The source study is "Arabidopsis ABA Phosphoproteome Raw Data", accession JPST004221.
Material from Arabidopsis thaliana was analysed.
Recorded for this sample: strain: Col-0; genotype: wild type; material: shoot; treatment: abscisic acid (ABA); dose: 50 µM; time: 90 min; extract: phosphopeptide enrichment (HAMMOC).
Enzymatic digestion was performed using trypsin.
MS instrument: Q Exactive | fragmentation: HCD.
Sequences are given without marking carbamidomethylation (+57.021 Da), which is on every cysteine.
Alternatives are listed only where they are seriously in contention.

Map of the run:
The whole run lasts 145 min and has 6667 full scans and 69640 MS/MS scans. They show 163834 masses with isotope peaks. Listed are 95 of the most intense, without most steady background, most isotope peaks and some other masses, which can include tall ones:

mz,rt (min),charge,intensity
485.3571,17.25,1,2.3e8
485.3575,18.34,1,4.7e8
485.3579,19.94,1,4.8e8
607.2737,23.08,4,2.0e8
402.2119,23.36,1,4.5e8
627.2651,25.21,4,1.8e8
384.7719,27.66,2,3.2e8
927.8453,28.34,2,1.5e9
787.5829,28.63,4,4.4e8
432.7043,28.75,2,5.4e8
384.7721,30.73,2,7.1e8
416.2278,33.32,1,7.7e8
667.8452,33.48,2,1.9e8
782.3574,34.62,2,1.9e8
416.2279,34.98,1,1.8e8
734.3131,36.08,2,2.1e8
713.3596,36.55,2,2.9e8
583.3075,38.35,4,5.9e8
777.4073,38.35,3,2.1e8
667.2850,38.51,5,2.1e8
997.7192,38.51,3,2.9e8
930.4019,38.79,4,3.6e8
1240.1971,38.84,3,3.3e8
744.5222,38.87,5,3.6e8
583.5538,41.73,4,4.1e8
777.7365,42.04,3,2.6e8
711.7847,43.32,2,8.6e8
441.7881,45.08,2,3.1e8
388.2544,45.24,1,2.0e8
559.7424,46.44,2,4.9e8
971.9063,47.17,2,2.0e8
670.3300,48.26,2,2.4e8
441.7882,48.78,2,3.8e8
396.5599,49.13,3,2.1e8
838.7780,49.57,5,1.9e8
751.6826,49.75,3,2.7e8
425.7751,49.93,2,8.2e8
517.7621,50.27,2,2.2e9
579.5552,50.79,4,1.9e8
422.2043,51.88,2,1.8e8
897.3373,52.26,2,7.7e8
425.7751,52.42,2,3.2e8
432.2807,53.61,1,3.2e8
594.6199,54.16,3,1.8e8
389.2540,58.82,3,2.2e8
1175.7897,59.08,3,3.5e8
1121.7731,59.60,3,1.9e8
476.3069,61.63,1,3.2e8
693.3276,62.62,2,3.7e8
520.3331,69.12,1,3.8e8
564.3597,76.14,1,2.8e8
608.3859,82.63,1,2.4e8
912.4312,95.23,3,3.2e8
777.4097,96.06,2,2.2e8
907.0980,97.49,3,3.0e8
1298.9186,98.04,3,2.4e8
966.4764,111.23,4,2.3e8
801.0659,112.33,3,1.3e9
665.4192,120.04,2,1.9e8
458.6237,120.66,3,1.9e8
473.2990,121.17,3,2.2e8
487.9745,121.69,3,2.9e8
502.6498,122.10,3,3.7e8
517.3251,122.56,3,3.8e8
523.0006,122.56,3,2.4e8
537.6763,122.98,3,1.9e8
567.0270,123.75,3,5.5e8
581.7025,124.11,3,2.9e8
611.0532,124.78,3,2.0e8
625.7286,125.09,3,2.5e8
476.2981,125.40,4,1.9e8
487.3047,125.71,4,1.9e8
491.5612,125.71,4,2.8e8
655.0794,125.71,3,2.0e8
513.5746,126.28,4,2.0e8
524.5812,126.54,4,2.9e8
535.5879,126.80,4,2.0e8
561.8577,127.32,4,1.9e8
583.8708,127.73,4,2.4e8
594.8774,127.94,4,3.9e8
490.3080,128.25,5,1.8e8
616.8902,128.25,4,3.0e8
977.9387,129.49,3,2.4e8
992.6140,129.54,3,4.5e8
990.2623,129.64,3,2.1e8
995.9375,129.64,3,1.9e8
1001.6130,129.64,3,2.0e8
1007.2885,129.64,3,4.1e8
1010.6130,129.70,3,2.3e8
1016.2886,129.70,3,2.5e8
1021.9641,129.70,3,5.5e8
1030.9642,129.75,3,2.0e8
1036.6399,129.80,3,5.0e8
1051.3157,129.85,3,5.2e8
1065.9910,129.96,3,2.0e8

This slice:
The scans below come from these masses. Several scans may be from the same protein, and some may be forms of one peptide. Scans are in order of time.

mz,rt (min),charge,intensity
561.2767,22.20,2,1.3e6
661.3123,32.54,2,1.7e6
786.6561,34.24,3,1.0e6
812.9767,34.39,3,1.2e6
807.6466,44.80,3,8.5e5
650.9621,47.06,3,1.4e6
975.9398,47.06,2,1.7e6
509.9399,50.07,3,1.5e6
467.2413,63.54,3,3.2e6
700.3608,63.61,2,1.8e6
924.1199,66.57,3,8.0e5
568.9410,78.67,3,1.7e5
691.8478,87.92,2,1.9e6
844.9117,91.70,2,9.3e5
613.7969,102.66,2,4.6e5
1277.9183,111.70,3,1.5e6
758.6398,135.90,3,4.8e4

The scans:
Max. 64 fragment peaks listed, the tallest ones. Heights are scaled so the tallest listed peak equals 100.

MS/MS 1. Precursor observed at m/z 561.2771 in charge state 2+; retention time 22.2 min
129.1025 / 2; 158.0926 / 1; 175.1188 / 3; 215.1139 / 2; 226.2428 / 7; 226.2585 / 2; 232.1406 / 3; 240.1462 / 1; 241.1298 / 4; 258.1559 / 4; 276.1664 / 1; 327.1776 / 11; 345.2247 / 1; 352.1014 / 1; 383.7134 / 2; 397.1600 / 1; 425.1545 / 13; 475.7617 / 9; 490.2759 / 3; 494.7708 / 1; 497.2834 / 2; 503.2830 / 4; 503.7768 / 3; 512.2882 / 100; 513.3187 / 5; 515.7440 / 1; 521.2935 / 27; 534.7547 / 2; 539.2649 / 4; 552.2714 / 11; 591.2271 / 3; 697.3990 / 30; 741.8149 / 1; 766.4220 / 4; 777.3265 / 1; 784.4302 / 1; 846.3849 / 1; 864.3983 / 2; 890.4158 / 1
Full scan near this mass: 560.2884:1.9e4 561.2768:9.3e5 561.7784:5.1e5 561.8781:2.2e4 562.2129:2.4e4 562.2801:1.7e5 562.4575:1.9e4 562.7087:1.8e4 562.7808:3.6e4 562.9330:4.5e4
Top hit: TRS[+79.9663]PSPALGR
Reliability: 0.99
Could also be: none in contention
Source protein: Coiled-coil domain-containing protein SCD2 (SCD2, Q8RWD5)
Peak assignments: y1-NH3 = 158.0926; y1 = 175.1188; y2-NH3 = 215.1139; y2 = 232.1406; b2-H2O = 240.1462; b2-NH3 = 241.1298; b2 = 258.1559; b3-H3PO4 = 327.1776; y3 = 345.2247; y8-H3PO4++ = 383.7134; a3 = 397.1600; b3 = 425.1545; prec-H3PO4++ = 512.2882; y5 = 513.3187; prec-H2O++ = 552.2714; b5-H2O = 591.2271; y7 = 697.3990; y8-H3PO4 = 766.4220; b7 = 777.3265; y8-H2O = 846.3849; y8 = 864.3983; b8 = 890.4158

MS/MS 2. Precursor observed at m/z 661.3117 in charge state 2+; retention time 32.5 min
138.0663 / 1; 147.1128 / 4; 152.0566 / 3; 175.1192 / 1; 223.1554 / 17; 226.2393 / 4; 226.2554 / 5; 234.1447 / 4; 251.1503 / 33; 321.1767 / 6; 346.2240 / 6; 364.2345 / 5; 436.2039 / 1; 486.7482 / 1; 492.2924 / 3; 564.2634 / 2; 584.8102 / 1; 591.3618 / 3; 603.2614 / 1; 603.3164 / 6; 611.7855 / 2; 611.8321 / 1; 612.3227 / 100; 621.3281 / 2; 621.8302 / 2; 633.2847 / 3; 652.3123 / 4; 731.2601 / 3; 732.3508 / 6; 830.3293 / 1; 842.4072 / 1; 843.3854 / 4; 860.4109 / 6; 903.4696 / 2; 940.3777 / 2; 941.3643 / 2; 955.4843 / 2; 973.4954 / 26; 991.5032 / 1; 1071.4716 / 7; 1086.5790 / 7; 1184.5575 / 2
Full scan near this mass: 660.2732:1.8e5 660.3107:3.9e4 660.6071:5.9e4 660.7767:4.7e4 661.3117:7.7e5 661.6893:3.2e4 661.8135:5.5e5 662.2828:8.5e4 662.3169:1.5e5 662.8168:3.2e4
Top hit: HLLQVS[+79.9663]QDSSK
Reliability: 0.99
Could also be: none in contention
Source protein: Patellin-5 (PATL5, Q9M0R2)
Peak assignments: y1 = 147.1128; a2 = 223.1554; y2 = 234.1447; b2 = 251.1503; y3 = 321.1767; b3-H2O = 346.2240; b3 = 364.2345; y4 = 436.2039; b4 = 492.2924; y5 = 564.2634; b5 = 591.3618; prec-H3PO4++ = 612.3227; y6-H3PO4 = 633.2847; prec-H2O++ = 652.3123; y6 = 731.2601; y7-H3PO4 = 732.3508; y7 = 830.3293; y8-H3PO4 = 860.4109; b8-H3PO4 = 903.4696; y8-H2O = 940.3777; y8-NH3 = 941.3643; y9-H3PO4 = 973.4954; y9 = 1071.4716; y10-H3PO4 = 1086.5790; y10 = 1184.5575

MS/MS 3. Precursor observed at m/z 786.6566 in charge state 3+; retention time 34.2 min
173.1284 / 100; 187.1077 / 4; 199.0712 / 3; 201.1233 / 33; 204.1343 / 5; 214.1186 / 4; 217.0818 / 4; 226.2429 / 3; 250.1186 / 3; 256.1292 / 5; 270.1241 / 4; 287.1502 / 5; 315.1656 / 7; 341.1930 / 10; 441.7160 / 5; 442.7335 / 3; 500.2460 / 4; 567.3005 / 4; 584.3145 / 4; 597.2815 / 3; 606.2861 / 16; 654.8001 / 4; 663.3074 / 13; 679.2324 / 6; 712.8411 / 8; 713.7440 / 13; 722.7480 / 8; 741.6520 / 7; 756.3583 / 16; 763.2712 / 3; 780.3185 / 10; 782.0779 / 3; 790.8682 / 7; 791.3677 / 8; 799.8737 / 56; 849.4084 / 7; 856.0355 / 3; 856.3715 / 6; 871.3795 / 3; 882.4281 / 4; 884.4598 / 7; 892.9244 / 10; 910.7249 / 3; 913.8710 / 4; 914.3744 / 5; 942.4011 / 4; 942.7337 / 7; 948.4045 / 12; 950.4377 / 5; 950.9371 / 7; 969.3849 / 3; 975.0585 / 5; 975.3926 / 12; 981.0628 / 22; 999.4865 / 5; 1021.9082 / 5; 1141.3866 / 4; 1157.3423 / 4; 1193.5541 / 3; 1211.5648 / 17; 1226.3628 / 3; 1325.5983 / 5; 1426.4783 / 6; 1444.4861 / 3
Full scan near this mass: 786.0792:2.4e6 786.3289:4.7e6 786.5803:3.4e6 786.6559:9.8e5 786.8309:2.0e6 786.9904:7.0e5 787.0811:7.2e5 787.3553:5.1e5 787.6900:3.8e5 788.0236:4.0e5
Top hit: QWSESSNSTEATS[+79.9663]PAM[+15.9949]SPAHR selected as M+1
Reliability: 0.30
Could also be: QWSES[+79.9663]SNSTEATSPAM[+15.9949]SPAHR selected as M+1 (0.05)
Source protein: Coiled-coil domain-containing protein SCD2 (SCD2, Q8RWD5), if the peptide is right
Peak assignments (first sequence): a2 = 287.1502; y8++ = 441.7160; y5 = 567.3005; prec-H2O+++ = 780.3185; y8 = 882.4281; y17++ = 913.8710; y17++ 13C = 914.3744; y18-H2O++ = 969.3849; y19++ = 1021.9082

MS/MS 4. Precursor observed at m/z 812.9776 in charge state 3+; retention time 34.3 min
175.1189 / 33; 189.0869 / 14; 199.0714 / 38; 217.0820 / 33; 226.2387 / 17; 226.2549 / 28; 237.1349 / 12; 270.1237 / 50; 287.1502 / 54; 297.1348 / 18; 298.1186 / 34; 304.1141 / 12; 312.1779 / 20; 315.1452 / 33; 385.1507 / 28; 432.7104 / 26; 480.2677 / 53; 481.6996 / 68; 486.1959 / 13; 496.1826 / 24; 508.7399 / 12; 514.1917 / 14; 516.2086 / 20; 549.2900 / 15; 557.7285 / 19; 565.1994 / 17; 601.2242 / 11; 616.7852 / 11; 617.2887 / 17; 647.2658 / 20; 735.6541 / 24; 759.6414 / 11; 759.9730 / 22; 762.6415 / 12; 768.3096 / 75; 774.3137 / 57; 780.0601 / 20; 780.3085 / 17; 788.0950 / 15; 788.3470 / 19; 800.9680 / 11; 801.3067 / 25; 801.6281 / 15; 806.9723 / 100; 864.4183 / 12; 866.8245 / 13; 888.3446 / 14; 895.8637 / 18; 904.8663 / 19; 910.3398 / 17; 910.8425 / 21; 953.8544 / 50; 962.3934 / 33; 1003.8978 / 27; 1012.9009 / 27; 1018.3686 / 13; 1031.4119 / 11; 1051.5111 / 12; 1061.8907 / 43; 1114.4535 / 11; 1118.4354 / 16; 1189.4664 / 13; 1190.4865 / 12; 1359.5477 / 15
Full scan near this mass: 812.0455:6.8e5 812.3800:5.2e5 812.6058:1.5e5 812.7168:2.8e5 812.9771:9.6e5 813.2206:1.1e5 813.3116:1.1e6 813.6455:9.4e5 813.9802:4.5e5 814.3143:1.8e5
Top hit: QWSESSNSTEATS[+79.9663]PAM[+15.9949]S[+79.9663]PAHR
Reliability: 0.99
Could also be: none in contention
Source protein: Coiled-coil domain-containing protein SCD2 (SCD2, Q8RWD5)
Peak assignments: y1 = 175.1189; ST internal = 189.0869; SE-H2O internal = 199.0714; SE internal = 217.0820; a2 = 287.1502; b2-H2O = 297.1348; b2-NH3 = 298.1186; SES internal = 304.1141; y2 = 312.1779; b2 = 315.1452; b3-NH3 = 385.1507; y8-H3PO4++ = 432.7104; y4 = 480.2677; y8++ = 481.6996; b4-NH3 = 514.1917; y9-H3PO4++ = 516.2086; y5-H3PO4 = 549.2900; y9++ = 565.1994; b5-NH3 = 601.2242; y5 = 647.2658; prec-H2O+++ = 806.9723; y8-H3PO4 = 864.4183; y15++ = 866.8245; b8-H2O = 888.3446; y17-H3PO4++ = 904.8663; y16++ = 910.3398; y16++ 13C = 910.8425; y17++ = 953.8544; y8 = 962.3934; y19-H3PO4++ = 1012.9009; y18++ = 1018.3686; y9-H3PO4 = 1031.4119; y19++ = 1061.8907; b10-H2O = 1118.4354; b11-H2O = 1189.4664

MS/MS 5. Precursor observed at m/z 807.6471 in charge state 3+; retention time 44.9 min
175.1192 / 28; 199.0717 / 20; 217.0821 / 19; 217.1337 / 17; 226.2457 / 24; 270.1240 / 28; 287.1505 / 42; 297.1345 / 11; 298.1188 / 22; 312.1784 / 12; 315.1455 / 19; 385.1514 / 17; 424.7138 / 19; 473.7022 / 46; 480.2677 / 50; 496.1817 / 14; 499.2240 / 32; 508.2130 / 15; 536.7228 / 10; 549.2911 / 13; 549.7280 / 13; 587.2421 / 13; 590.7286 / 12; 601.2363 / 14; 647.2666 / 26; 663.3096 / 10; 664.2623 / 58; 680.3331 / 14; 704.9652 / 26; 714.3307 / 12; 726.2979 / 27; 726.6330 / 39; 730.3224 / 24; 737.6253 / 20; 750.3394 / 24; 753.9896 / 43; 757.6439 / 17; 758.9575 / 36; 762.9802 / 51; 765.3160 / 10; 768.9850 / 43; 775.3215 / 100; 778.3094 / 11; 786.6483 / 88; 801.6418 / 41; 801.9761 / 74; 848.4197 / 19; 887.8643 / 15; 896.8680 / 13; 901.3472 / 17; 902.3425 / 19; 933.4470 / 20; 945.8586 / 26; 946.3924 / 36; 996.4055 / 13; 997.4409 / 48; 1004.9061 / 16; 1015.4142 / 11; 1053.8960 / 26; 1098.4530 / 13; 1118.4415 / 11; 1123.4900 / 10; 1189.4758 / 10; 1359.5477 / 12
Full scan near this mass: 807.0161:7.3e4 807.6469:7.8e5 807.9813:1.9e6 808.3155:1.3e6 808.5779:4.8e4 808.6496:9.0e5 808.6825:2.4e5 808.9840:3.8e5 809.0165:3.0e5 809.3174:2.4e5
Against scan 4, this peptide measures about 15.99 Da lighter. The peaks in common include that scan's b2, y1, y2, y4 and y5. Moved by the same mass, divided by the ion's charge: that scan's y8 to 946.3924, y8++ to 473.7022, y16++ to 902.3425, y17++ to 945.8586, y19++ to 1053.8960.
Top hit: QWSESSNSTEATS[+79.9663]PAMS[+79.9663]PAHR
Reliability: 0.98
Could also be: none in contention
Source protein: Coiled-coil domain-containing protein SCD2 (SCD2, Q8RWD5)
Peak assignments: y1 = 175.1192; SE-H2O internal = 199.0717; SE internal = 217.0821; a2 = 287.1505; b2-H2O = 297.1345; b2-NH3 = 298.1188; y2 = 312.1784; b2 = 315.1455; b3-NH3 = 385.1514; y8-H3PO4++ = 424.7138; y8++ = 473.7022; y4 = 480.2677; y9-H3PO4++ = 508.2130; y5-H3PO4 = 549.2911; y5 = 647.2666; y6-H3PO4 = 680.3331; y6 = 778.3094; prec-H2O+++ = 801.6418; prec-NH3+++ = 801.9761; y8-H3PO4 = 848.4197; y17-H3PO4++ = 896.8680; y16++ = 902.3425; y17++ = 945.8586; y8 = 946.3924; y19-H3PO4++ = 1004.9061; y9-H3PO4 = 1015.4142; y19++ = 1053.8960; b10-H2O = 1118.4415; b11-H2O = 1189.4758

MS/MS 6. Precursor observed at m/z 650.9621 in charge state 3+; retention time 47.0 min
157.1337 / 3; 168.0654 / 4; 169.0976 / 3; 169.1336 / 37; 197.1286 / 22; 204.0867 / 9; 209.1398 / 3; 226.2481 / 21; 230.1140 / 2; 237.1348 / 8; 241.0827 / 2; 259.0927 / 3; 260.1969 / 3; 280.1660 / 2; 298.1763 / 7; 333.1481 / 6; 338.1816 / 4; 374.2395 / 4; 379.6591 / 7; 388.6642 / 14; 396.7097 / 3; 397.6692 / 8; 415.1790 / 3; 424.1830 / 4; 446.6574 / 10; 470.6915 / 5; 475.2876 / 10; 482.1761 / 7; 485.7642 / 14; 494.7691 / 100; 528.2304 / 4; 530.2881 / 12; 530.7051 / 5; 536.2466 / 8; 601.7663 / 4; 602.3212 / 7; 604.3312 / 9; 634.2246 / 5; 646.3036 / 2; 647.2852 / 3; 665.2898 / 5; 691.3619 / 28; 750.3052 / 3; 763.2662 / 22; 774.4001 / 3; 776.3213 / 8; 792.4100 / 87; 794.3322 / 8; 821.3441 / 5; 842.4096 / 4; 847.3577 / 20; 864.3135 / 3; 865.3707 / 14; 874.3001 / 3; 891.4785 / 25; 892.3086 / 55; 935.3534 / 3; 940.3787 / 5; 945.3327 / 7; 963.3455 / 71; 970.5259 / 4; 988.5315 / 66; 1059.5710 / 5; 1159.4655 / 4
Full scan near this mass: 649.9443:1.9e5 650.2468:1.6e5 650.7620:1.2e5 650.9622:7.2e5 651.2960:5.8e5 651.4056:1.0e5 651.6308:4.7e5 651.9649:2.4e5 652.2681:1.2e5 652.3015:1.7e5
Top hit: HVTS[+79.9663]EEEAPVTSETNLK
Reliability: 0.90
Could also be: HVT[+79.9663]SEEEAPVTSETNLK (0.05)
Source protein: Patellin-5 (PATL5, Q9M0R2)
Peak assignments (first sequence): AP internal = 169.0976; PV-CO internal = 169.1336; PV internal = 197.1286; a2 = 209.1398; b2 = 237.1348; EE-H2O internal = 241.0827; EE internal = 259.0927; y2 = 260.1969; PVT-H2O internal = 280.1660; PVT internal = 298.1763; b6-H3PO4++ = 333.1481; b3 = 338.1816; y3 = 374.2395; y7++ = 396.7097; b7-H3PO4++ = 397.6692; b7++ = 446.6574; y4 = 475.2876; b8++ = 482.1761; y9-H2O++ = 485.7642; y9++ = 494.7691; y10++ = 530.2881; b9++ = 530.7051; b5-H3PO4 = 536.2466; y5 = 604.3312; b5 = 634.2246; b6-H3PO4 = 665.2898; y6 = 691.3619; b6 = 763.2662; y7-H2O = 774.4001; y7 = 792.4100; b7-H3PO4 = 794.3322; a7 = 864.3135; b8-H3PO4 = 865.3707; b7-H2O = 874.3001; y8 = 891.4785; b7 = 892.3086; a8 = 935.3534; b8-H2O = 945.3327; b8 = 963.3455; y9-H2O = 970.5259; y9 = 988.5315; y10 = 1059.5710; b10 = 1159.4655

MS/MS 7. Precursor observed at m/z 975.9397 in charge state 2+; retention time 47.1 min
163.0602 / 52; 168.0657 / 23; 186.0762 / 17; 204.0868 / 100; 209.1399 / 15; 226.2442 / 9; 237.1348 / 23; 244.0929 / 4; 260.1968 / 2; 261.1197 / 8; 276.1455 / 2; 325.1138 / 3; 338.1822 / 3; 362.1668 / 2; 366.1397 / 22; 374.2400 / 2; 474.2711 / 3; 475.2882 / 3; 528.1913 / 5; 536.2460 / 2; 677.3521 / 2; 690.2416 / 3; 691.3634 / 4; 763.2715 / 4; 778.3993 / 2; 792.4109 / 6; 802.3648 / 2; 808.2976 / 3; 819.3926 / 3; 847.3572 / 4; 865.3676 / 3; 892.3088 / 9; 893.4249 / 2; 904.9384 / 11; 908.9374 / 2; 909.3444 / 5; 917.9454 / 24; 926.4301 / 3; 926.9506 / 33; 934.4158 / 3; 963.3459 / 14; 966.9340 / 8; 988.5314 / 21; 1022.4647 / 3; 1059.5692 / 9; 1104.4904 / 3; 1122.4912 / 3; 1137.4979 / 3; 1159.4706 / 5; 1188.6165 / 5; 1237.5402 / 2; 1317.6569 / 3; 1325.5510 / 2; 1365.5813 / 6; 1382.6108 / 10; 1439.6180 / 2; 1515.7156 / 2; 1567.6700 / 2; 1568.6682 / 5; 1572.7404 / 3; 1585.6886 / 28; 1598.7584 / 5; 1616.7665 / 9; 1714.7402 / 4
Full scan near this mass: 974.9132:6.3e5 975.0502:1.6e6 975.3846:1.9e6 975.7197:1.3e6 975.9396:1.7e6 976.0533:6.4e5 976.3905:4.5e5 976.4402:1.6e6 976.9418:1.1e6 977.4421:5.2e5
The same neutral mass as scan 6, at another charge and at about the same time. The peaks in common include scan 6's b10, y2, y3, y4, y6, y7, y9 and y10.
Top hit: HVTS[+79.9663]EEEAPVTSETNLK
Reliability: 0.98
Could also be: none in contention
Source protein: Patellin-5 (PATL5, Q9M0R2)
Peak assignments: a2 = 209.1399; b2 = 237.1348; y2 = 260.1968; b3 = 338.1822; y3 = 374.2400; y4 = 475.2882; b5-H3PO4 = 536.2460; y6 = 691.3634; b6 = 763.2715; y7 = 792.4109; b8-H3PO4 = 865.3676; b7 = 892.3088; prec-H3PO4++ = 926.9506; b8 = 963.3459; prec-H2O++ = 966.9340; y9 = 988.5314; y10 = 1059.5692; b10 = 1159.4706; y11 = 1188.6165; y12 = 1317.6569; y14-H3PO4 = 1515.7156; y15-H3PO4 = 1616.7665; y15 = 1714.7402

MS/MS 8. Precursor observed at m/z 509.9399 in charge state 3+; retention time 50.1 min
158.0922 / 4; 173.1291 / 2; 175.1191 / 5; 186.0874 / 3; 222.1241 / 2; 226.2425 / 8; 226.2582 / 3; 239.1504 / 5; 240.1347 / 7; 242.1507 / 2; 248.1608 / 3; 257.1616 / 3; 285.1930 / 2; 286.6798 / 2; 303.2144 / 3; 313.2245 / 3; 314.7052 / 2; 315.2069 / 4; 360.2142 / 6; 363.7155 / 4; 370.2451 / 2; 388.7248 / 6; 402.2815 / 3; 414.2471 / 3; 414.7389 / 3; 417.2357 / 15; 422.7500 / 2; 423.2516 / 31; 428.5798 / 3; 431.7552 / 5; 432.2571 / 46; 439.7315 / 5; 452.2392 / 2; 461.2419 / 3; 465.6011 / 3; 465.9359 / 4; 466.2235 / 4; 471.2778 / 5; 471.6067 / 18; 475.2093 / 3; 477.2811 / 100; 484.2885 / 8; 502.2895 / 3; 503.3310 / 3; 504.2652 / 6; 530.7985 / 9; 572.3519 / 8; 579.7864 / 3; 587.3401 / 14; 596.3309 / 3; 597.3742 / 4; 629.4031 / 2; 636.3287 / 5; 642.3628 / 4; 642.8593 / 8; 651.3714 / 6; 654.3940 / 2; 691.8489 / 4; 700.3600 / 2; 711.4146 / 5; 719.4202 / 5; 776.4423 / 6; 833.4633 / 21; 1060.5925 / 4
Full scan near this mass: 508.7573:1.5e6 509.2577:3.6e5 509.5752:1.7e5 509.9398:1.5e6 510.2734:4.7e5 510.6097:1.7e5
Top hit: KQLGGIGGFS[+79.9663]TVKR
Reliability: 0.98
Could also be: none in contention
Source protein: Coiled-coil domain-containing protein SCD2 (SCD2, Q8RWD5)
Peak assignments: y1-NH3 = 158.0922; y1 = 175.1191; b2-H2O = 239.1504; b2-NH3 = 240.1347; QL internal = 242.1507; b2 = 257.1616; y5-H3PO4++ = 286.6798; y2 = 303.2144; y6-H3PO4++ = 360.2142; b3 = 370.2451; y7-H3PO4++ = 388.7248; y3 = 402.2815; y8-H3PO4++ = 417.2357; y8++ = 466.2235; prec-H3PO4+++ = 477.2811; b5 = 484.2885; y10-H3PO4++ = 502.2895; y4 = 503.3310; prec-NH3+++ = 504.2652; y11-H3PO4++ = 530.7985; y5-H3PO4 = 572.3519; y11++ = 579.7864; y12-H3PO4++ = 587.3401; b6 = 597.3742; y12++ = 636.3287; y13-H3PO4++ = 651.3714; b7 = 654.3940; y13-NH3++ = 691.8489; y13++ = 700.3600; b8 = 711.4146; y6-H3PO4 = 719.4202; y7-H3PO4 = 776.4423; y8-H3PO4 = 833.4633; y11-H3PO4 = 1060.5925

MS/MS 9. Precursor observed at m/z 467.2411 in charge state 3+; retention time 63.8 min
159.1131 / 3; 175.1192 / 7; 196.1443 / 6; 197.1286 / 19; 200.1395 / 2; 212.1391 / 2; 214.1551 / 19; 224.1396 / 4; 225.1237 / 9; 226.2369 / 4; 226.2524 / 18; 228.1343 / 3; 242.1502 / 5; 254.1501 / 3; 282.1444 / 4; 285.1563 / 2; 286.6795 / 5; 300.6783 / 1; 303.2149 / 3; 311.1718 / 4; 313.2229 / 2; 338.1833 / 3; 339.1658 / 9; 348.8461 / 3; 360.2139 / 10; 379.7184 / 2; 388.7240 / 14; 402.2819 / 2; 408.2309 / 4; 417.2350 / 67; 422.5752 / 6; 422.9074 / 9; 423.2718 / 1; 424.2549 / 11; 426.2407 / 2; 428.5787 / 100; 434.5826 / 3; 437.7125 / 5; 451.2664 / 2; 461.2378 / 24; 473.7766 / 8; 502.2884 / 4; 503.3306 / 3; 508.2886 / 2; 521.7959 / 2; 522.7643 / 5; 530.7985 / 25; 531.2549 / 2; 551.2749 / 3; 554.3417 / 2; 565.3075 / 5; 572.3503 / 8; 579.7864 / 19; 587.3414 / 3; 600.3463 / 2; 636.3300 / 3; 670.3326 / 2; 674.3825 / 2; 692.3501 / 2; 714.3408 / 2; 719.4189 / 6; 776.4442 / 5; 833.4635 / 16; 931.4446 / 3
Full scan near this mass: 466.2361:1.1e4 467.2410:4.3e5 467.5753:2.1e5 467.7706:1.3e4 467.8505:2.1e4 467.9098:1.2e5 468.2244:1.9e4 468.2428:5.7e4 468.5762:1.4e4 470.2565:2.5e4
Relative to scan 8, this peptide measures about 128.10 Da lighter. The peaks in common include that scan's y1, y2, y3, y4, y11++ and y12++. Shifted by that mass: that scan's b3 to 242.1502 (b2 here).
Top hit: QLGGIGGFS[+79.9663]TVKR
Reliability: 0.98
Could also be: none in contention
Source protein: Coiled-coil domain-containing protein SCD2 (SCD2, Q8RWD5)
Peak assignments: y1 = 175.1192; a2 = 214.1551; b2-H2O = 224.1396; b2-NH3 = 225.1237; LGG internal = 228.1343; b2 = 242.1502; b3-NH3 = 282.1444; GGIG internal = 285.1563; y5-H3PO4++ = 286.6795; y2 = 303.2149; b4-H2O = 338.1833; b4-NH3 = 339.1658; y6-H3PO4++ = 360.2139; y7-H3PO4++ = 388.7240; y3 = 402.2819; y8-H3PO4++ = 417.2350; prec-H3PO4+++ = 434.5826; y7++ = 437.7125; b5-H2O = 451.2664; prec-H2O+++ = 461.2378; y9-H3PO4++ = 473.7766; y10-H3PO4++ = 502.2884; y4 = 503.3306; b6-H2O = 508.2886; y9++ = 522.7643; y11-H3PO4++ = 530.7985; y10++ = 551.2749; b7-H2O = 565.3075; y5-H3PO4 = 572.3503; y11++ = 579.7864; y12-H3PO4++ = 587.3414; y12++ = 636.3300; y5 = 670.3326; y6-H3PO4 = 719.4189; y7-H3PO4 = 776.4442; y8-H3PO4 = 833.4635; y8 = 931.4446

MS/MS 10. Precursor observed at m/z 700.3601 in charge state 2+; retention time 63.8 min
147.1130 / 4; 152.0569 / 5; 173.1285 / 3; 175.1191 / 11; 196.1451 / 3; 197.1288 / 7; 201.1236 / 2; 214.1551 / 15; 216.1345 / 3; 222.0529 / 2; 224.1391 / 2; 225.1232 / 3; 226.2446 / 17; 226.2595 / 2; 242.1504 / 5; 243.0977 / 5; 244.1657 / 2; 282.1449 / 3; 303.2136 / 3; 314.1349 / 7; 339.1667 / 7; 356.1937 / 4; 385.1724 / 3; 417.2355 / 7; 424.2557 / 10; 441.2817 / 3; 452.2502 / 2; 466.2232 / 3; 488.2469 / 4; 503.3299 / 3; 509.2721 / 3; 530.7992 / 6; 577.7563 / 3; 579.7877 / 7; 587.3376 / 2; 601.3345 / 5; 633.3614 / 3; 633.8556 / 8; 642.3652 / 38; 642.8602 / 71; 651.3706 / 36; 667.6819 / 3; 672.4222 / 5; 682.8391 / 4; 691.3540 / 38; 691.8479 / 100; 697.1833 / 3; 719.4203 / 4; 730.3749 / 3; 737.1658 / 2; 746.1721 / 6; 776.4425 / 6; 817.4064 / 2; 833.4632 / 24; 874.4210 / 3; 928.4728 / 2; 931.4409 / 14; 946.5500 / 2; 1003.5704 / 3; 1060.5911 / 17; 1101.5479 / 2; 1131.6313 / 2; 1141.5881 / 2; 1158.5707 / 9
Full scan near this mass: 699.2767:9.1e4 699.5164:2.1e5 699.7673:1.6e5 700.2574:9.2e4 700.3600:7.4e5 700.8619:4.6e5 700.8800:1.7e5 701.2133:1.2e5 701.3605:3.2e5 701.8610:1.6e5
Same neutral mass as scan 9, at another charge and at about the same time. Recurring here: scan 9's b2, y1, y2, y4, y8 and y11++.
Top hit: QLGGIGGFS[+79.9663]TVKR
Reliability: 0.95
Could also be: none in contention
Source protein: Coiled-coil domain-containing protein SCD2 (SCD2, Q8RWD5)
Peak assignments: TV-CO internal = 173.1285; y1 = 175.1191; TV internal = 201.1236; a2 = 214.1551; b2-H2O = 224.1391; b2-NH3 = 225.1232; b2 = 242.1504; b3-NH3 = 282.1449; y2 = 303.2136; b4-NH3 = 339.1667; b4 = 356.1937; y8-H3PO4++ = 417.2355; b5-NH3 = 452.2502; y8++ = 466.2232; y4 = 503.3299; b6-NH3 = 509.2721; y11-H3PO4++ = 530.7992; y11++ = 579.7877; y12-H3PO4++ = 587.3376; prec-H3PO4++ = 651.3706; prec-H2O++ = 691.3540; prec-NH3++ = 691.8479; y6-H3PO4 = 719.4203; y7-H3PO4 = 776.4425; y6 = 817.4064; y8-H3PO4 = 833.4632; y7 = 874.4210; y8 = 931.4409; y9-H3PO4 = 946.5500; y10-H3PO4 = 1003.5704; y11-H3PO4 = 1060.5911; y10 = 1101.5479; y11 = 1158.5707

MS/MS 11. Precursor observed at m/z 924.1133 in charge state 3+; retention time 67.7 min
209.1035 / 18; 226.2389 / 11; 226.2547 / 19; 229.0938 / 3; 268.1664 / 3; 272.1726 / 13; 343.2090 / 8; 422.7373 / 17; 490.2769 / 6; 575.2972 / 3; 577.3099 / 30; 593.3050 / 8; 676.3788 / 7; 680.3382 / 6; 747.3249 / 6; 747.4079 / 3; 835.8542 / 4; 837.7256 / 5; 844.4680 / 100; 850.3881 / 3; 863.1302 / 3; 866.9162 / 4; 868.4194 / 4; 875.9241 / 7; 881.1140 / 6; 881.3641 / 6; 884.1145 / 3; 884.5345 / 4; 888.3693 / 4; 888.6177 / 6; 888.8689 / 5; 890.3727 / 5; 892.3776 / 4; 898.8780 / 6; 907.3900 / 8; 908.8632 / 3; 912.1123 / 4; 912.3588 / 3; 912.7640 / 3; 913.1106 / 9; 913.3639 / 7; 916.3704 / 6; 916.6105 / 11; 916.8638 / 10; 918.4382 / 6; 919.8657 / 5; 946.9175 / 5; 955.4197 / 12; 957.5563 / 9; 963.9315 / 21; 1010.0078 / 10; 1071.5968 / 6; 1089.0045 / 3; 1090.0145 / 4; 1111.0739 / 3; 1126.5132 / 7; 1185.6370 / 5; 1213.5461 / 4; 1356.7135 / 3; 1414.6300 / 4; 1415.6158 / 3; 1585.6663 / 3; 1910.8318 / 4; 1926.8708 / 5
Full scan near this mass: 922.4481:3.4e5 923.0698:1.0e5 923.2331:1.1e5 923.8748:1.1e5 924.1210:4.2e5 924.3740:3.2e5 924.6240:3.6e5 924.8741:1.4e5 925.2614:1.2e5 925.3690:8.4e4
Top hit: HAPSSISSTGSNSSNGNNNLPAVSFAPR
Reliability: 0.99
Could also be: none in contention
Source protein: Coiled-coil domain-containing protein SCD2 (SCD2, Q8RWD5)
Peak assignments: b2 = 209.1035; NN internal = 229.0938; PAV internal = 268.1664; y2 = 272.1726; y3 = 343.2090; y8++ = 422.7373; y4 = 490.2769; b6-H2O = 575.2972; y5 = 577.3099; b6 = 593.3050; y6 = 676.3788; b7 = 680.3382; y7 = 747.4079; y8 = 844.4680; b9 = 868.4194; b19-NH3++ = 898.8780; b19++ = 907.3900; prec-NH3+++ = 918.4382; b20-NH3++ = 955.4197; y9 = 957.5563; b20++ = 963.9315; y10 = 1071.5968; b23-NH3++ = 1089.0045; b12 = 1126.5132; y11 = 1185.6370; b13 = 1213.5461; y13 = 1356.7135; b15 = 1414.6300; b20 = 1926.8708

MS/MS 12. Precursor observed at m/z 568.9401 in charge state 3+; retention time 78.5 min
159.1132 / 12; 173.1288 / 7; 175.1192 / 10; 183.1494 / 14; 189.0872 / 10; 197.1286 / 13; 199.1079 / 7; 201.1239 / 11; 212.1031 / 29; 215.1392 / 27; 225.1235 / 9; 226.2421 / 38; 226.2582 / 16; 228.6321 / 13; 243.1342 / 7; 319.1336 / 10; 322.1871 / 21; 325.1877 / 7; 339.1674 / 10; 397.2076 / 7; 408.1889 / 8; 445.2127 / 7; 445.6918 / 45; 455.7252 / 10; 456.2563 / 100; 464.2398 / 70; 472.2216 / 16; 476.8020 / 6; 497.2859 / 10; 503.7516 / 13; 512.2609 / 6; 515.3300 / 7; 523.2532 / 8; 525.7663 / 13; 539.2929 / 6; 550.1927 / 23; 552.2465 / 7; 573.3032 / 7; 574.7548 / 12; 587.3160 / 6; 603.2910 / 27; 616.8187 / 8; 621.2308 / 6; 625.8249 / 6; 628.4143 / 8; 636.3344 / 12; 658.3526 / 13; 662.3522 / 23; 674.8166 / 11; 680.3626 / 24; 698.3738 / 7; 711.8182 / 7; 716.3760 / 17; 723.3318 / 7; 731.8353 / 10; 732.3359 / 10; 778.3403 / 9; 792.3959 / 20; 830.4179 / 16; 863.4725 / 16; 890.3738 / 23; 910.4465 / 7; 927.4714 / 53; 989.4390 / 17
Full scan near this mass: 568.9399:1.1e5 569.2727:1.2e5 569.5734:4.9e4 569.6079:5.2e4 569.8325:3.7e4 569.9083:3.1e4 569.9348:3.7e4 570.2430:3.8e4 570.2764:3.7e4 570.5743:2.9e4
Top hit: STT[+79.9663]PTPIPNLM[+15.9949]PPSR
Reliability: 0.55
Could also be: STTPT[+79.9663]PIPNLM[+15.9949]PPSR (0.35)
Source protein: Coiled-coil domain-containing protein SCD2 (SCD2, Q8RWD5)
Peak assignments (first sequence): y1 = 175.1192; b2 = 189.0872; PT internal = 199.1079; PN internal = 212.1031; y4++ = 228.6321; IPN internal = 325.1877; y8-NH3++ = 455.7252; y4 = 456.2563; y8++ = 464.2398; PNLM[+15.9949] internal = 472.2216; y5-CH4SO = 539.2929; b5-H2O = 550.1927; y5 = 603.2910; b7-H3PO4 = 680.3626; y6 = 716.3760; b7 = 778.3403; y7 = 830.4179; y8-CH4SO = 863.4725; y8-NH3 = 910.4465; y8 = 927.4714; b9 = 989.4390

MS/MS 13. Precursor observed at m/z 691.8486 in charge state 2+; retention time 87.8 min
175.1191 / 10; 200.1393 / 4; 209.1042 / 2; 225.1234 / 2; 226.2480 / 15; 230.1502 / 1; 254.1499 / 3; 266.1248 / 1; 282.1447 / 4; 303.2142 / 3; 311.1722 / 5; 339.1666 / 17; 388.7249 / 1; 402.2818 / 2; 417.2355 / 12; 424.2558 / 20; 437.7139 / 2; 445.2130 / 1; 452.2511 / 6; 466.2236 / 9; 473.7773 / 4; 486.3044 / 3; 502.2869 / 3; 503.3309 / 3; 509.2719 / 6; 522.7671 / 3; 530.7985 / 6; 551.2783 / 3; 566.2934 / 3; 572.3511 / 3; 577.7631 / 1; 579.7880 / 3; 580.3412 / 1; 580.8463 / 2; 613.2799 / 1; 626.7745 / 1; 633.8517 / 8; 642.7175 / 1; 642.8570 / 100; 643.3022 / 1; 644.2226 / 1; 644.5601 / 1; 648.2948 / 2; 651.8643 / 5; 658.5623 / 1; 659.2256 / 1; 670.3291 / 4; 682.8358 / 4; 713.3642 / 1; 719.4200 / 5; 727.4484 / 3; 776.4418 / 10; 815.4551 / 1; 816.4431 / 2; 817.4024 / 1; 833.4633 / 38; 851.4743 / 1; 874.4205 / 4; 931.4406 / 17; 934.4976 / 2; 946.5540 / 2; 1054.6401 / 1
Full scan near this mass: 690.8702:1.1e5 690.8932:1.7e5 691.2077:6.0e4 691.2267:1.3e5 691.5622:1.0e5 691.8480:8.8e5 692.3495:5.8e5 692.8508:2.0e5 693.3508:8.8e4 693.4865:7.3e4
Relative to scan 9, the neutral mass is about 17.02 Da lighter. Recurring here: that scan's y3, y4, y5, y7++, y8, y9++, y10++ and y11++.
Top hit: [-17.0265]-QLGGIGGFS[+79.9663]TVKR
Reliability: 0.98
Could also be: none in contention
Source protein: Coiled-coil domain-containing protein SCD2 (SCD2, Q8RWD5)
Peak assignments: y1 = 175.1191; b2 = 225.1234; a3 = 254.1499; b3 = 282.1447; y2 = 303.2142; a4 = 311.1722; b4 = 339.1666; y7-H3PO4++ = 388.7249; y3 = 402.2818; y8-H3PO4++ = 417.2355; a5 = 424.2558; y7++ = 437.7139; b5 = 452.2511; y8++ = 466.2236; y9-H3PO4++ = 473.7773; y4-NH3 = 486.3044; y10-H3PO4++ = 502.2869; y4 = 503.3309; b6 = 509.2719; y9++ = 522.7671; y11-H3PO4++ = 530.7985; y10++ = 551.2783; b7 = 566.2934; y5-H3PO4 = 572.3511; y11++ = 579.7880; prec-H3PO4++ = 642.8570; y5 = 670.3291; prec-H2O++ = 682.8358; b8 = 713.3642; y6-H3PO4 = 719.4200; y7-H3PO4 = 776.4418; y6 = 817.4024; y8-H3PO4 = 833.4633; y7 = 874.4205; y8 = 931.4406; y9-H3PO4 = 946.5540

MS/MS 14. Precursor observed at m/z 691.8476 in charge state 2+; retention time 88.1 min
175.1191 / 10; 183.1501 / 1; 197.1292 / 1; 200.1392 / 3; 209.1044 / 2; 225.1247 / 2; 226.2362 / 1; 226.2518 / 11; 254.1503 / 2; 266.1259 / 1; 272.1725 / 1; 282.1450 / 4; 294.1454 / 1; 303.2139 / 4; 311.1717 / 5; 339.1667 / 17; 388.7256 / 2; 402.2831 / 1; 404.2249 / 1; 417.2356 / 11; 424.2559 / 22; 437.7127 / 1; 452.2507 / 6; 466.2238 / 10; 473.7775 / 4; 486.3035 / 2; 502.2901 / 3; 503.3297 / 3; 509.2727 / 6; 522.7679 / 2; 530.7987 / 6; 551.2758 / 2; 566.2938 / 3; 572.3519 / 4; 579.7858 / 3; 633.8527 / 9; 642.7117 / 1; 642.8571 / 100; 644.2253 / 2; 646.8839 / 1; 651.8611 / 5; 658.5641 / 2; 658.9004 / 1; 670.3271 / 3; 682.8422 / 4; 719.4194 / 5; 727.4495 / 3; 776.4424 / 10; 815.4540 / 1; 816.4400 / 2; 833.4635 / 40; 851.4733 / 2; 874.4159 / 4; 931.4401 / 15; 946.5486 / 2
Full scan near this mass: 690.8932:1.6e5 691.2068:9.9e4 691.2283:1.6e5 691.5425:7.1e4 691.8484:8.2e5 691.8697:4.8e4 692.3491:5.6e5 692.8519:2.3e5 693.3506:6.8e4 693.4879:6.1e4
Same precursor as scan 13 and at about the same time. Shared peaks include that scan's y5, y7, y7++, y8, y8++, y9++, y10++ and y11++.
Top hit: [-17.0265]-QLGGIGGFS[+79.9663]TVKR
Reliability: 0.98
Could also be: none in contention
Source protein: Coiled-coil domain-containing protein SCD2 (SCD2, Q8RWD5)
Peak assignments: y1 = 175.1191; a2 = 197.1292; b2 = 225.1247; a3 = 254.1503; b3 = 282.1450; y2 = 303.2139; a4 = 311.1717; b4 = 339.1667; y7-H3PO4++ = 388.7256; y3 = 402.2831; y8-H3PO4++ = 417.2356; a5 = 424.2559; y7++ = 437.7127; b5 = 452.2507; y8++ = 466.2238; y9-H3PO4++ = 473.7775; y4-NH3 = 486.3035; y10-H3PO4++ = 502.2901; y4 = 503.3297; b6 = 509.2727; y9++ = 522.7679; y11-H3PO4++ = 530.7987; y10++ = 551.2758; b7 = 566.2938; y5-H3PO4 = 572.3519; y11++ = 579.7858; prec-H3PO4++ = 642.8571; y5 = 670.3271; prec-H2O++ = 682.8422; y6-H3PO4 = 719.4194; y7-H3PO4 = 776.4424; y8-H3PO4 = 833.4635; y7 = 874.4159; y8 = 931.4401; y9-H3PO4 = 946.5486

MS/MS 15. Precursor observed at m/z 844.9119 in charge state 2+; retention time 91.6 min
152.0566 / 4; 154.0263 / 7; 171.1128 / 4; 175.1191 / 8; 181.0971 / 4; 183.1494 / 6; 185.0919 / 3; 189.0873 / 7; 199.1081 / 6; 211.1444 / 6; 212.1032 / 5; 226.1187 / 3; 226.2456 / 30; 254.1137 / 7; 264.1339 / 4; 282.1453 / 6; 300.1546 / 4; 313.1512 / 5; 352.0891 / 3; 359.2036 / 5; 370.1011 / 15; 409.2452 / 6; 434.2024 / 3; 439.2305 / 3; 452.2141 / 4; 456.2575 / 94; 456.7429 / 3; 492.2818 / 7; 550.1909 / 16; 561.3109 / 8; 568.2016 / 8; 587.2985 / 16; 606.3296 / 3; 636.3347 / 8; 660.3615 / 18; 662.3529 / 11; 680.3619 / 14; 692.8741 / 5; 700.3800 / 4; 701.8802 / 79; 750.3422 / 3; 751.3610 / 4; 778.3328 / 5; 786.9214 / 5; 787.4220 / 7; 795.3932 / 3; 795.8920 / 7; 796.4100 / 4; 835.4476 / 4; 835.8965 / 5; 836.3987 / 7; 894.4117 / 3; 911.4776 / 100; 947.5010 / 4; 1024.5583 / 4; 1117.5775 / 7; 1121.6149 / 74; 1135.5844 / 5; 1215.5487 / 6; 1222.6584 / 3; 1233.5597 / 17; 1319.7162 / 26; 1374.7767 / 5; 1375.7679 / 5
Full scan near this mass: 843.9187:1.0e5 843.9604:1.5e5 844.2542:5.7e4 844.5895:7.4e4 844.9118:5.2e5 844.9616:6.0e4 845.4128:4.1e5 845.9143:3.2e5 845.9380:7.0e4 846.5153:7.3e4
Top hit: STT[+79.9663]PTPIPNLMPPSR
Reliability: 0.98
Could also be: none in contention
Source protein: Coiled-coil domain-containing protein SCD2 (SCD2, Q8RWD5)
Peak assignments: PT-CO internal = 171.1128; y1 = 175.1191; PT-H2O internal = 181.0971; PI-CO internal = 183.1494; PS internal = 185.0919; b2 = 189.0873; PT internal = 199.1081; PI internal = 211.1444; PN internal = 212.1032; PPS-H2O internal = 264.1339; PPS internal = 282.1453; b3-H2O = 352.0891; y3 = 359.2036; b3 = 370.1011; PTPI internal = 409.2452; y4-NH3 = 439.2305; y4 = 456.2575; b5-H2O = 550.1909; y10++ = 561.3109; b5 = 568.2016; y5 = 587.2985; y12++ = 660.3615; b7-H3PO4 = 680.3619; y6 = 700.3800; y13-H3PO4++ = 701.8802; a7 = 750.3422; b7 = 778.3328; y7-H2O = 796.4100; prec-H2O++ = 835.8965; prec-NH3++ = 836.3987; y8 = 911.4776; y9 = 1024.5583; y10 = 1121.6149; b11-H3PO4 = 1135.5844; b11-H2O = 1215.5487; y11 = 1222.6584; b11 = 1233.5597; y12 = 1319.7162

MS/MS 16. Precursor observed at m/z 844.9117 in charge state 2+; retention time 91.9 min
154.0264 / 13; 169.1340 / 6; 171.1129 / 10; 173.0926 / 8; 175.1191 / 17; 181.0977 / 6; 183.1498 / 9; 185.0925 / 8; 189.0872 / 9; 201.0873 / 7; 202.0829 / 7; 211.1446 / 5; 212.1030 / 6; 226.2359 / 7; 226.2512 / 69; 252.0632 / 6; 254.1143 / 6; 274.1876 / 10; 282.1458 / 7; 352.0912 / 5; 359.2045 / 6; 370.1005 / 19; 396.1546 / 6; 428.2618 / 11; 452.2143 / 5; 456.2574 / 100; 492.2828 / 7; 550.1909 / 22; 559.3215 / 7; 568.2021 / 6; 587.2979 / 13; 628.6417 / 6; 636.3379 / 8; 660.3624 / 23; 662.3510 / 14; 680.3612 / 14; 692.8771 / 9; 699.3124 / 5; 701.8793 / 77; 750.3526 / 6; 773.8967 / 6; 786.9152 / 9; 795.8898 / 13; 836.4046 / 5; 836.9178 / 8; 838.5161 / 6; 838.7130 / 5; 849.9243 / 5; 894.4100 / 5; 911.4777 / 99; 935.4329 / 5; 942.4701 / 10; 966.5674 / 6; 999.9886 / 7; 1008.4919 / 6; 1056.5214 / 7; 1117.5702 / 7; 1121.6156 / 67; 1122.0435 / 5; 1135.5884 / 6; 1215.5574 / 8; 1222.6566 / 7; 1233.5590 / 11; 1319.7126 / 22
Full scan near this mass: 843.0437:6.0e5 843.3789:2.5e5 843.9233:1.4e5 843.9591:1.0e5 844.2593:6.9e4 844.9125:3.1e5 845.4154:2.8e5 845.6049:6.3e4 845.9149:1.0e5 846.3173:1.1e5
Same precursor as scan 15 and at about the same time. The peaks in common include scan 15's y3, y4, y5, y8, y10, y11, y12 and y12++.
Top hit: STT[+79.9663]PTPIPNLMPPSR
Reliability: 0.95
Could also be: none in contention
Source protein: Coiled-coil domain-containing protein SCD2 (SCD2, Q8RWD5)
Peak assignments: y1 = 175.1191; PI-CO internal = 183.1498; PS internal = 185.0925; b2 = 189.0872; PI internal = 211.1446; PN internal = 212.1030; PPS internal = 282.1458; b3-H2O = 352.0912; y3 = 359.2045; b3 = 370.1005; y4 = 456.2574; b5-H2O = 550.1909; b5 = 568.2021; y5 = 587.2979; y12++ = 660.3624; b7-H3PO4 = 680.3612; y13-H3PO4++ = 701.8793; y8 = 911.4777; y10 = 1121.6156; b11-H3PO4 = 1135.5884; b11-H2O = 1215.5574; y11 = 1222.6566; b11 = 1233.5590; y12 = 1319.7126

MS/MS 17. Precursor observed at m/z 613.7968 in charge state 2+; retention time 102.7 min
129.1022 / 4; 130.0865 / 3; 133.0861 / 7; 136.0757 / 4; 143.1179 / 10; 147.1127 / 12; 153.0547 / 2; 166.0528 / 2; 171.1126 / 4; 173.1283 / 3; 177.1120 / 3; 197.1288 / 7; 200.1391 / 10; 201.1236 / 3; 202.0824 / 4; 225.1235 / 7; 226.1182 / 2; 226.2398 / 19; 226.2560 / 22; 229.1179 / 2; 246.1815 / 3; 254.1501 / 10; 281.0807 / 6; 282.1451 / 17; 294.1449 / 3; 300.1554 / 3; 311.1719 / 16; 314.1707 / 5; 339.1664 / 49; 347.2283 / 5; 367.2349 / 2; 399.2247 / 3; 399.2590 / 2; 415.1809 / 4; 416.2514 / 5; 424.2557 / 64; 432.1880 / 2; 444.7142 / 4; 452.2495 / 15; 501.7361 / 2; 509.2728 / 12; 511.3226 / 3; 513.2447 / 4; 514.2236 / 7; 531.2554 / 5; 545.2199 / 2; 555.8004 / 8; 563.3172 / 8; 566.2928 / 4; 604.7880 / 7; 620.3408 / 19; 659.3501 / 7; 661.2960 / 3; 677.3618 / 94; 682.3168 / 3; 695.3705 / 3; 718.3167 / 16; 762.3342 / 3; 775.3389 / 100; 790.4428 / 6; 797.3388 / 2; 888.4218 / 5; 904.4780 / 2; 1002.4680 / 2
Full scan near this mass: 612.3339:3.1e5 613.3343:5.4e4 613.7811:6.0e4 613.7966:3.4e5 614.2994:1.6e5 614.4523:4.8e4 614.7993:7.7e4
Relative to scan 14, this peptide measures about 156.10 Da lighter. Recurring here: scan 14's b2, b3, b4, b5, b6 and b7. Moved by the same mass: that scan's y2 to 147.1127 (y1 here), y3 to 246.1815 (y2 here), y4 to 347.2283 (y3 here), y5 to 514.2236 (y4 here), y7 to 718.3167 (y6 here).
Top hit: [-17.0265]-QLGGIGGFS[+79.9663]TVK
Reliability: 0.98
Could also be: none in contention
Source protein: Coiled-coil domain-containing protein SCD2 (SCD2, Q8RWD5)
Peak assignments: y1-H2O = 129.1022; y1-NH3 = 130.0865; LG-CO internal = 143.1179; y1 = 147.1127; LG internal = 171.1126; TV-CO internal = 173.1283; a2 = 197.1288; TV internal = 201.1236; b2 = 225.1235; y2 = 246.1815; a3 = 254.1501; b3 = 282.1451; a4 = 311.1719; b4 = 339.1664; y3 = 347.2283; y4-H3PO4 = 416.2514; a5 = 424.2557; y8++ = 444.7142; b5 = 452.2495; y10++ = 501.7361; b6 = 509.2728; y4 = 514.2236; y5-H3PO4 = 563.3172; b7 = 566.2928; prec-H2O++ = 604.7880; y6-H3PO4 = 620.3408; y5 = 661.2960; y7-H3PO4 = 677.3618; y6 = 718.3167; y7 = 775.3389; y8-H3PO4 = 790.4428; y8 = 888.4218; y10 = 1002.4680

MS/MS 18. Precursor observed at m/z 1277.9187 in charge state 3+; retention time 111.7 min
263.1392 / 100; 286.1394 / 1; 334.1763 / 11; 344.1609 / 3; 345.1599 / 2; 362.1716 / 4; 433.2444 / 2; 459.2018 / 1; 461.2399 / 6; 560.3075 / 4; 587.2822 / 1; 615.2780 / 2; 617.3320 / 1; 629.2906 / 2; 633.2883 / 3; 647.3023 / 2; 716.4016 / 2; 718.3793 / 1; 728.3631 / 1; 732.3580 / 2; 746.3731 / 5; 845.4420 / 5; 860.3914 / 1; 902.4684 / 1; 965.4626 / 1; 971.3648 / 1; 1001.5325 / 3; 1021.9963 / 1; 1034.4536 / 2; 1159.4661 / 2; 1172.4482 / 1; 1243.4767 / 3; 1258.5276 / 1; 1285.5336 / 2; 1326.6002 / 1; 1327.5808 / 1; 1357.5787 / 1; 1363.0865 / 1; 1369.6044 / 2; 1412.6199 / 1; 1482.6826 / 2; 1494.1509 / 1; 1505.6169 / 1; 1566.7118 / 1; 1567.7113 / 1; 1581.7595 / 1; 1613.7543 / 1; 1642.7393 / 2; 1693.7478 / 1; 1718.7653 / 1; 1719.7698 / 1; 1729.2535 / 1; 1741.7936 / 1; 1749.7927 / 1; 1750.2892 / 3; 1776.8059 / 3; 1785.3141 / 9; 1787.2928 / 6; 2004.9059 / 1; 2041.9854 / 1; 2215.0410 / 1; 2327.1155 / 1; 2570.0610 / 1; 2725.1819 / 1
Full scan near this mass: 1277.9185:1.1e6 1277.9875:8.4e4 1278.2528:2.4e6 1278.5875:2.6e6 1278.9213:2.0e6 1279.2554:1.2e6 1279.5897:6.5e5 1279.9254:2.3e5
Top hit: MMAANLYYNQIENLMFELSMWRCTDEFRVR
Reliability: 0.20
Could also be: EGVRPDLKTY[+79.9663]S[+79.9663]VLVDCLCM[+15.9949]VGRVDEGLHYFK (0.15); EGVRPDLKTYS[+79.9663]VLVDCLCM[+15.9949]VGRVDEGLHY[+79.9663]FK (0.05)
Peak assignments (first sequence): y12 = 1642.7393; y27++ = 1749.7927; y27++ 13C = 1750.2892; y28-NH3++ = 1776.8059; y28++ = 1785.3141

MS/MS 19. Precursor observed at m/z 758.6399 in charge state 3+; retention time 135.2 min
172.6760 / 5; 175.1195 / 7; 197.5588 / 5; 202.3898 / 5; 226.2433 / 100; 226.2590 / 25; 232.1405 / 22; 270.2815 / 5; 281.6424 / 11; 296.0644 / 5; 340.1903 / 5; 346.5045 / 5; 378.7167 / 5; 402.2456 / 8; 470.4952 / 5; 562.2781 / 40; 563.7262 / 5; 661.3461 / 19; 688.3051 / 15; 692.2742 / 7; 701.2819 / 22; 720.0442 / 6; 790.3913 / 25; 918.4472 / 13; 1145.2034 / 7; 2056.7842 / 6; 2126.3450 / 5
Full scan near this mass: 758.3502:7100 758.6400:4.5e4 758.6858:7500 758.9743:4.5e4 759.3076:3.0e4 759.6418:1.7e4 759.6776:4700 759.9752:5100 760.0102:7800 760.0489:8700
Top hit: no peptide assigned

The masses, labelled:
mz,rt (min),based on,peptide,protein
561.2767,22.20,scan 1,TRS[+79.9663]PSPALGR,SCD2
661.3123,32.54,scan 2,HLLQVS[+79.9663]QDSSK,PATL5
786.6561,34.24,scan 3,QWSESSNSTEATS[+79.9663]PAM[+15.9949]SPAHR selected as M+1 (only a guess),"SCD2, if the peptide is right"
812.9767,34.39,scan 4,QWSESSNSTEATS[+79.9663]PAM[+15.9949]S[+79.9663]PAHR,SCD2
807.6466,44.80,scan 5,QWSESSNSTEATS[+79.9663]PAMS[+79.9663]PAHR,SCD2
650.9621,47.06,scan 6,HVTS[+79.9663]EEEAPVTSETNLK (site uncertain),PATL5
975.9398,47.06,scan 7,HVTS[+79.9663]EEEAPVTSETNLK,PATL5
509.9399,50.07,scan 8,KQLGGIGGFS[+79.9663]TVKR,SCD2
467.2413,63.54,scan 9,QLGGIGGFS[+79.9663]TVKR,SCD2
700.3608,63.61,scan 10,QLGGIGGFS[+79.9663]TVKR,SCD2
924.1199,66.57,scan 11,HAPSSISSTGSNSSNGNNNLPAVSFAPR,SCD2
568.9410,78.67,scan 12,STT[+79.9663]PTPIPNLM[+15.9949]PPSR (site uncertain),SCD2
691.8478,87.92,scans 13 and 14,[-17.0265]-QLGGIGGFS[+79.9663]TVKR,SCD2
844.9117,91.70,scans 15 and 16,STT[+79.9663]PTPIPNLMPPSR,SCD2
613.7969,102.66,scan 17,[-17.0265]-QLGGIGGFS[+79.9663]TVK,SCD2
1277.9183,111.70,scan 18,MMAANLYYNQIENLMFELSMWRCTDEFRVR (only a guess),-
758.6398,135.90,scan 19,unknown,-

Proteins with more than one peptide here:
- Scans 1, 4, 5, 8, 9, 10, 11, 12, 13, 14, 15, 16 and 17: 7 peptides of Coiled-coil domain-containing protein SCD2 (SCD2, Q8RWD5). These scans cover residues 14-48, 98-135 and 159-173 of its 577 residues. Scan 3 may belong here too.
- Scans 2, 6 and 7: 2 peptides of Patellin-5 (PATL5, Q9M0R2). These scans cover residues 30-46 and 314-324 of its 668 residues.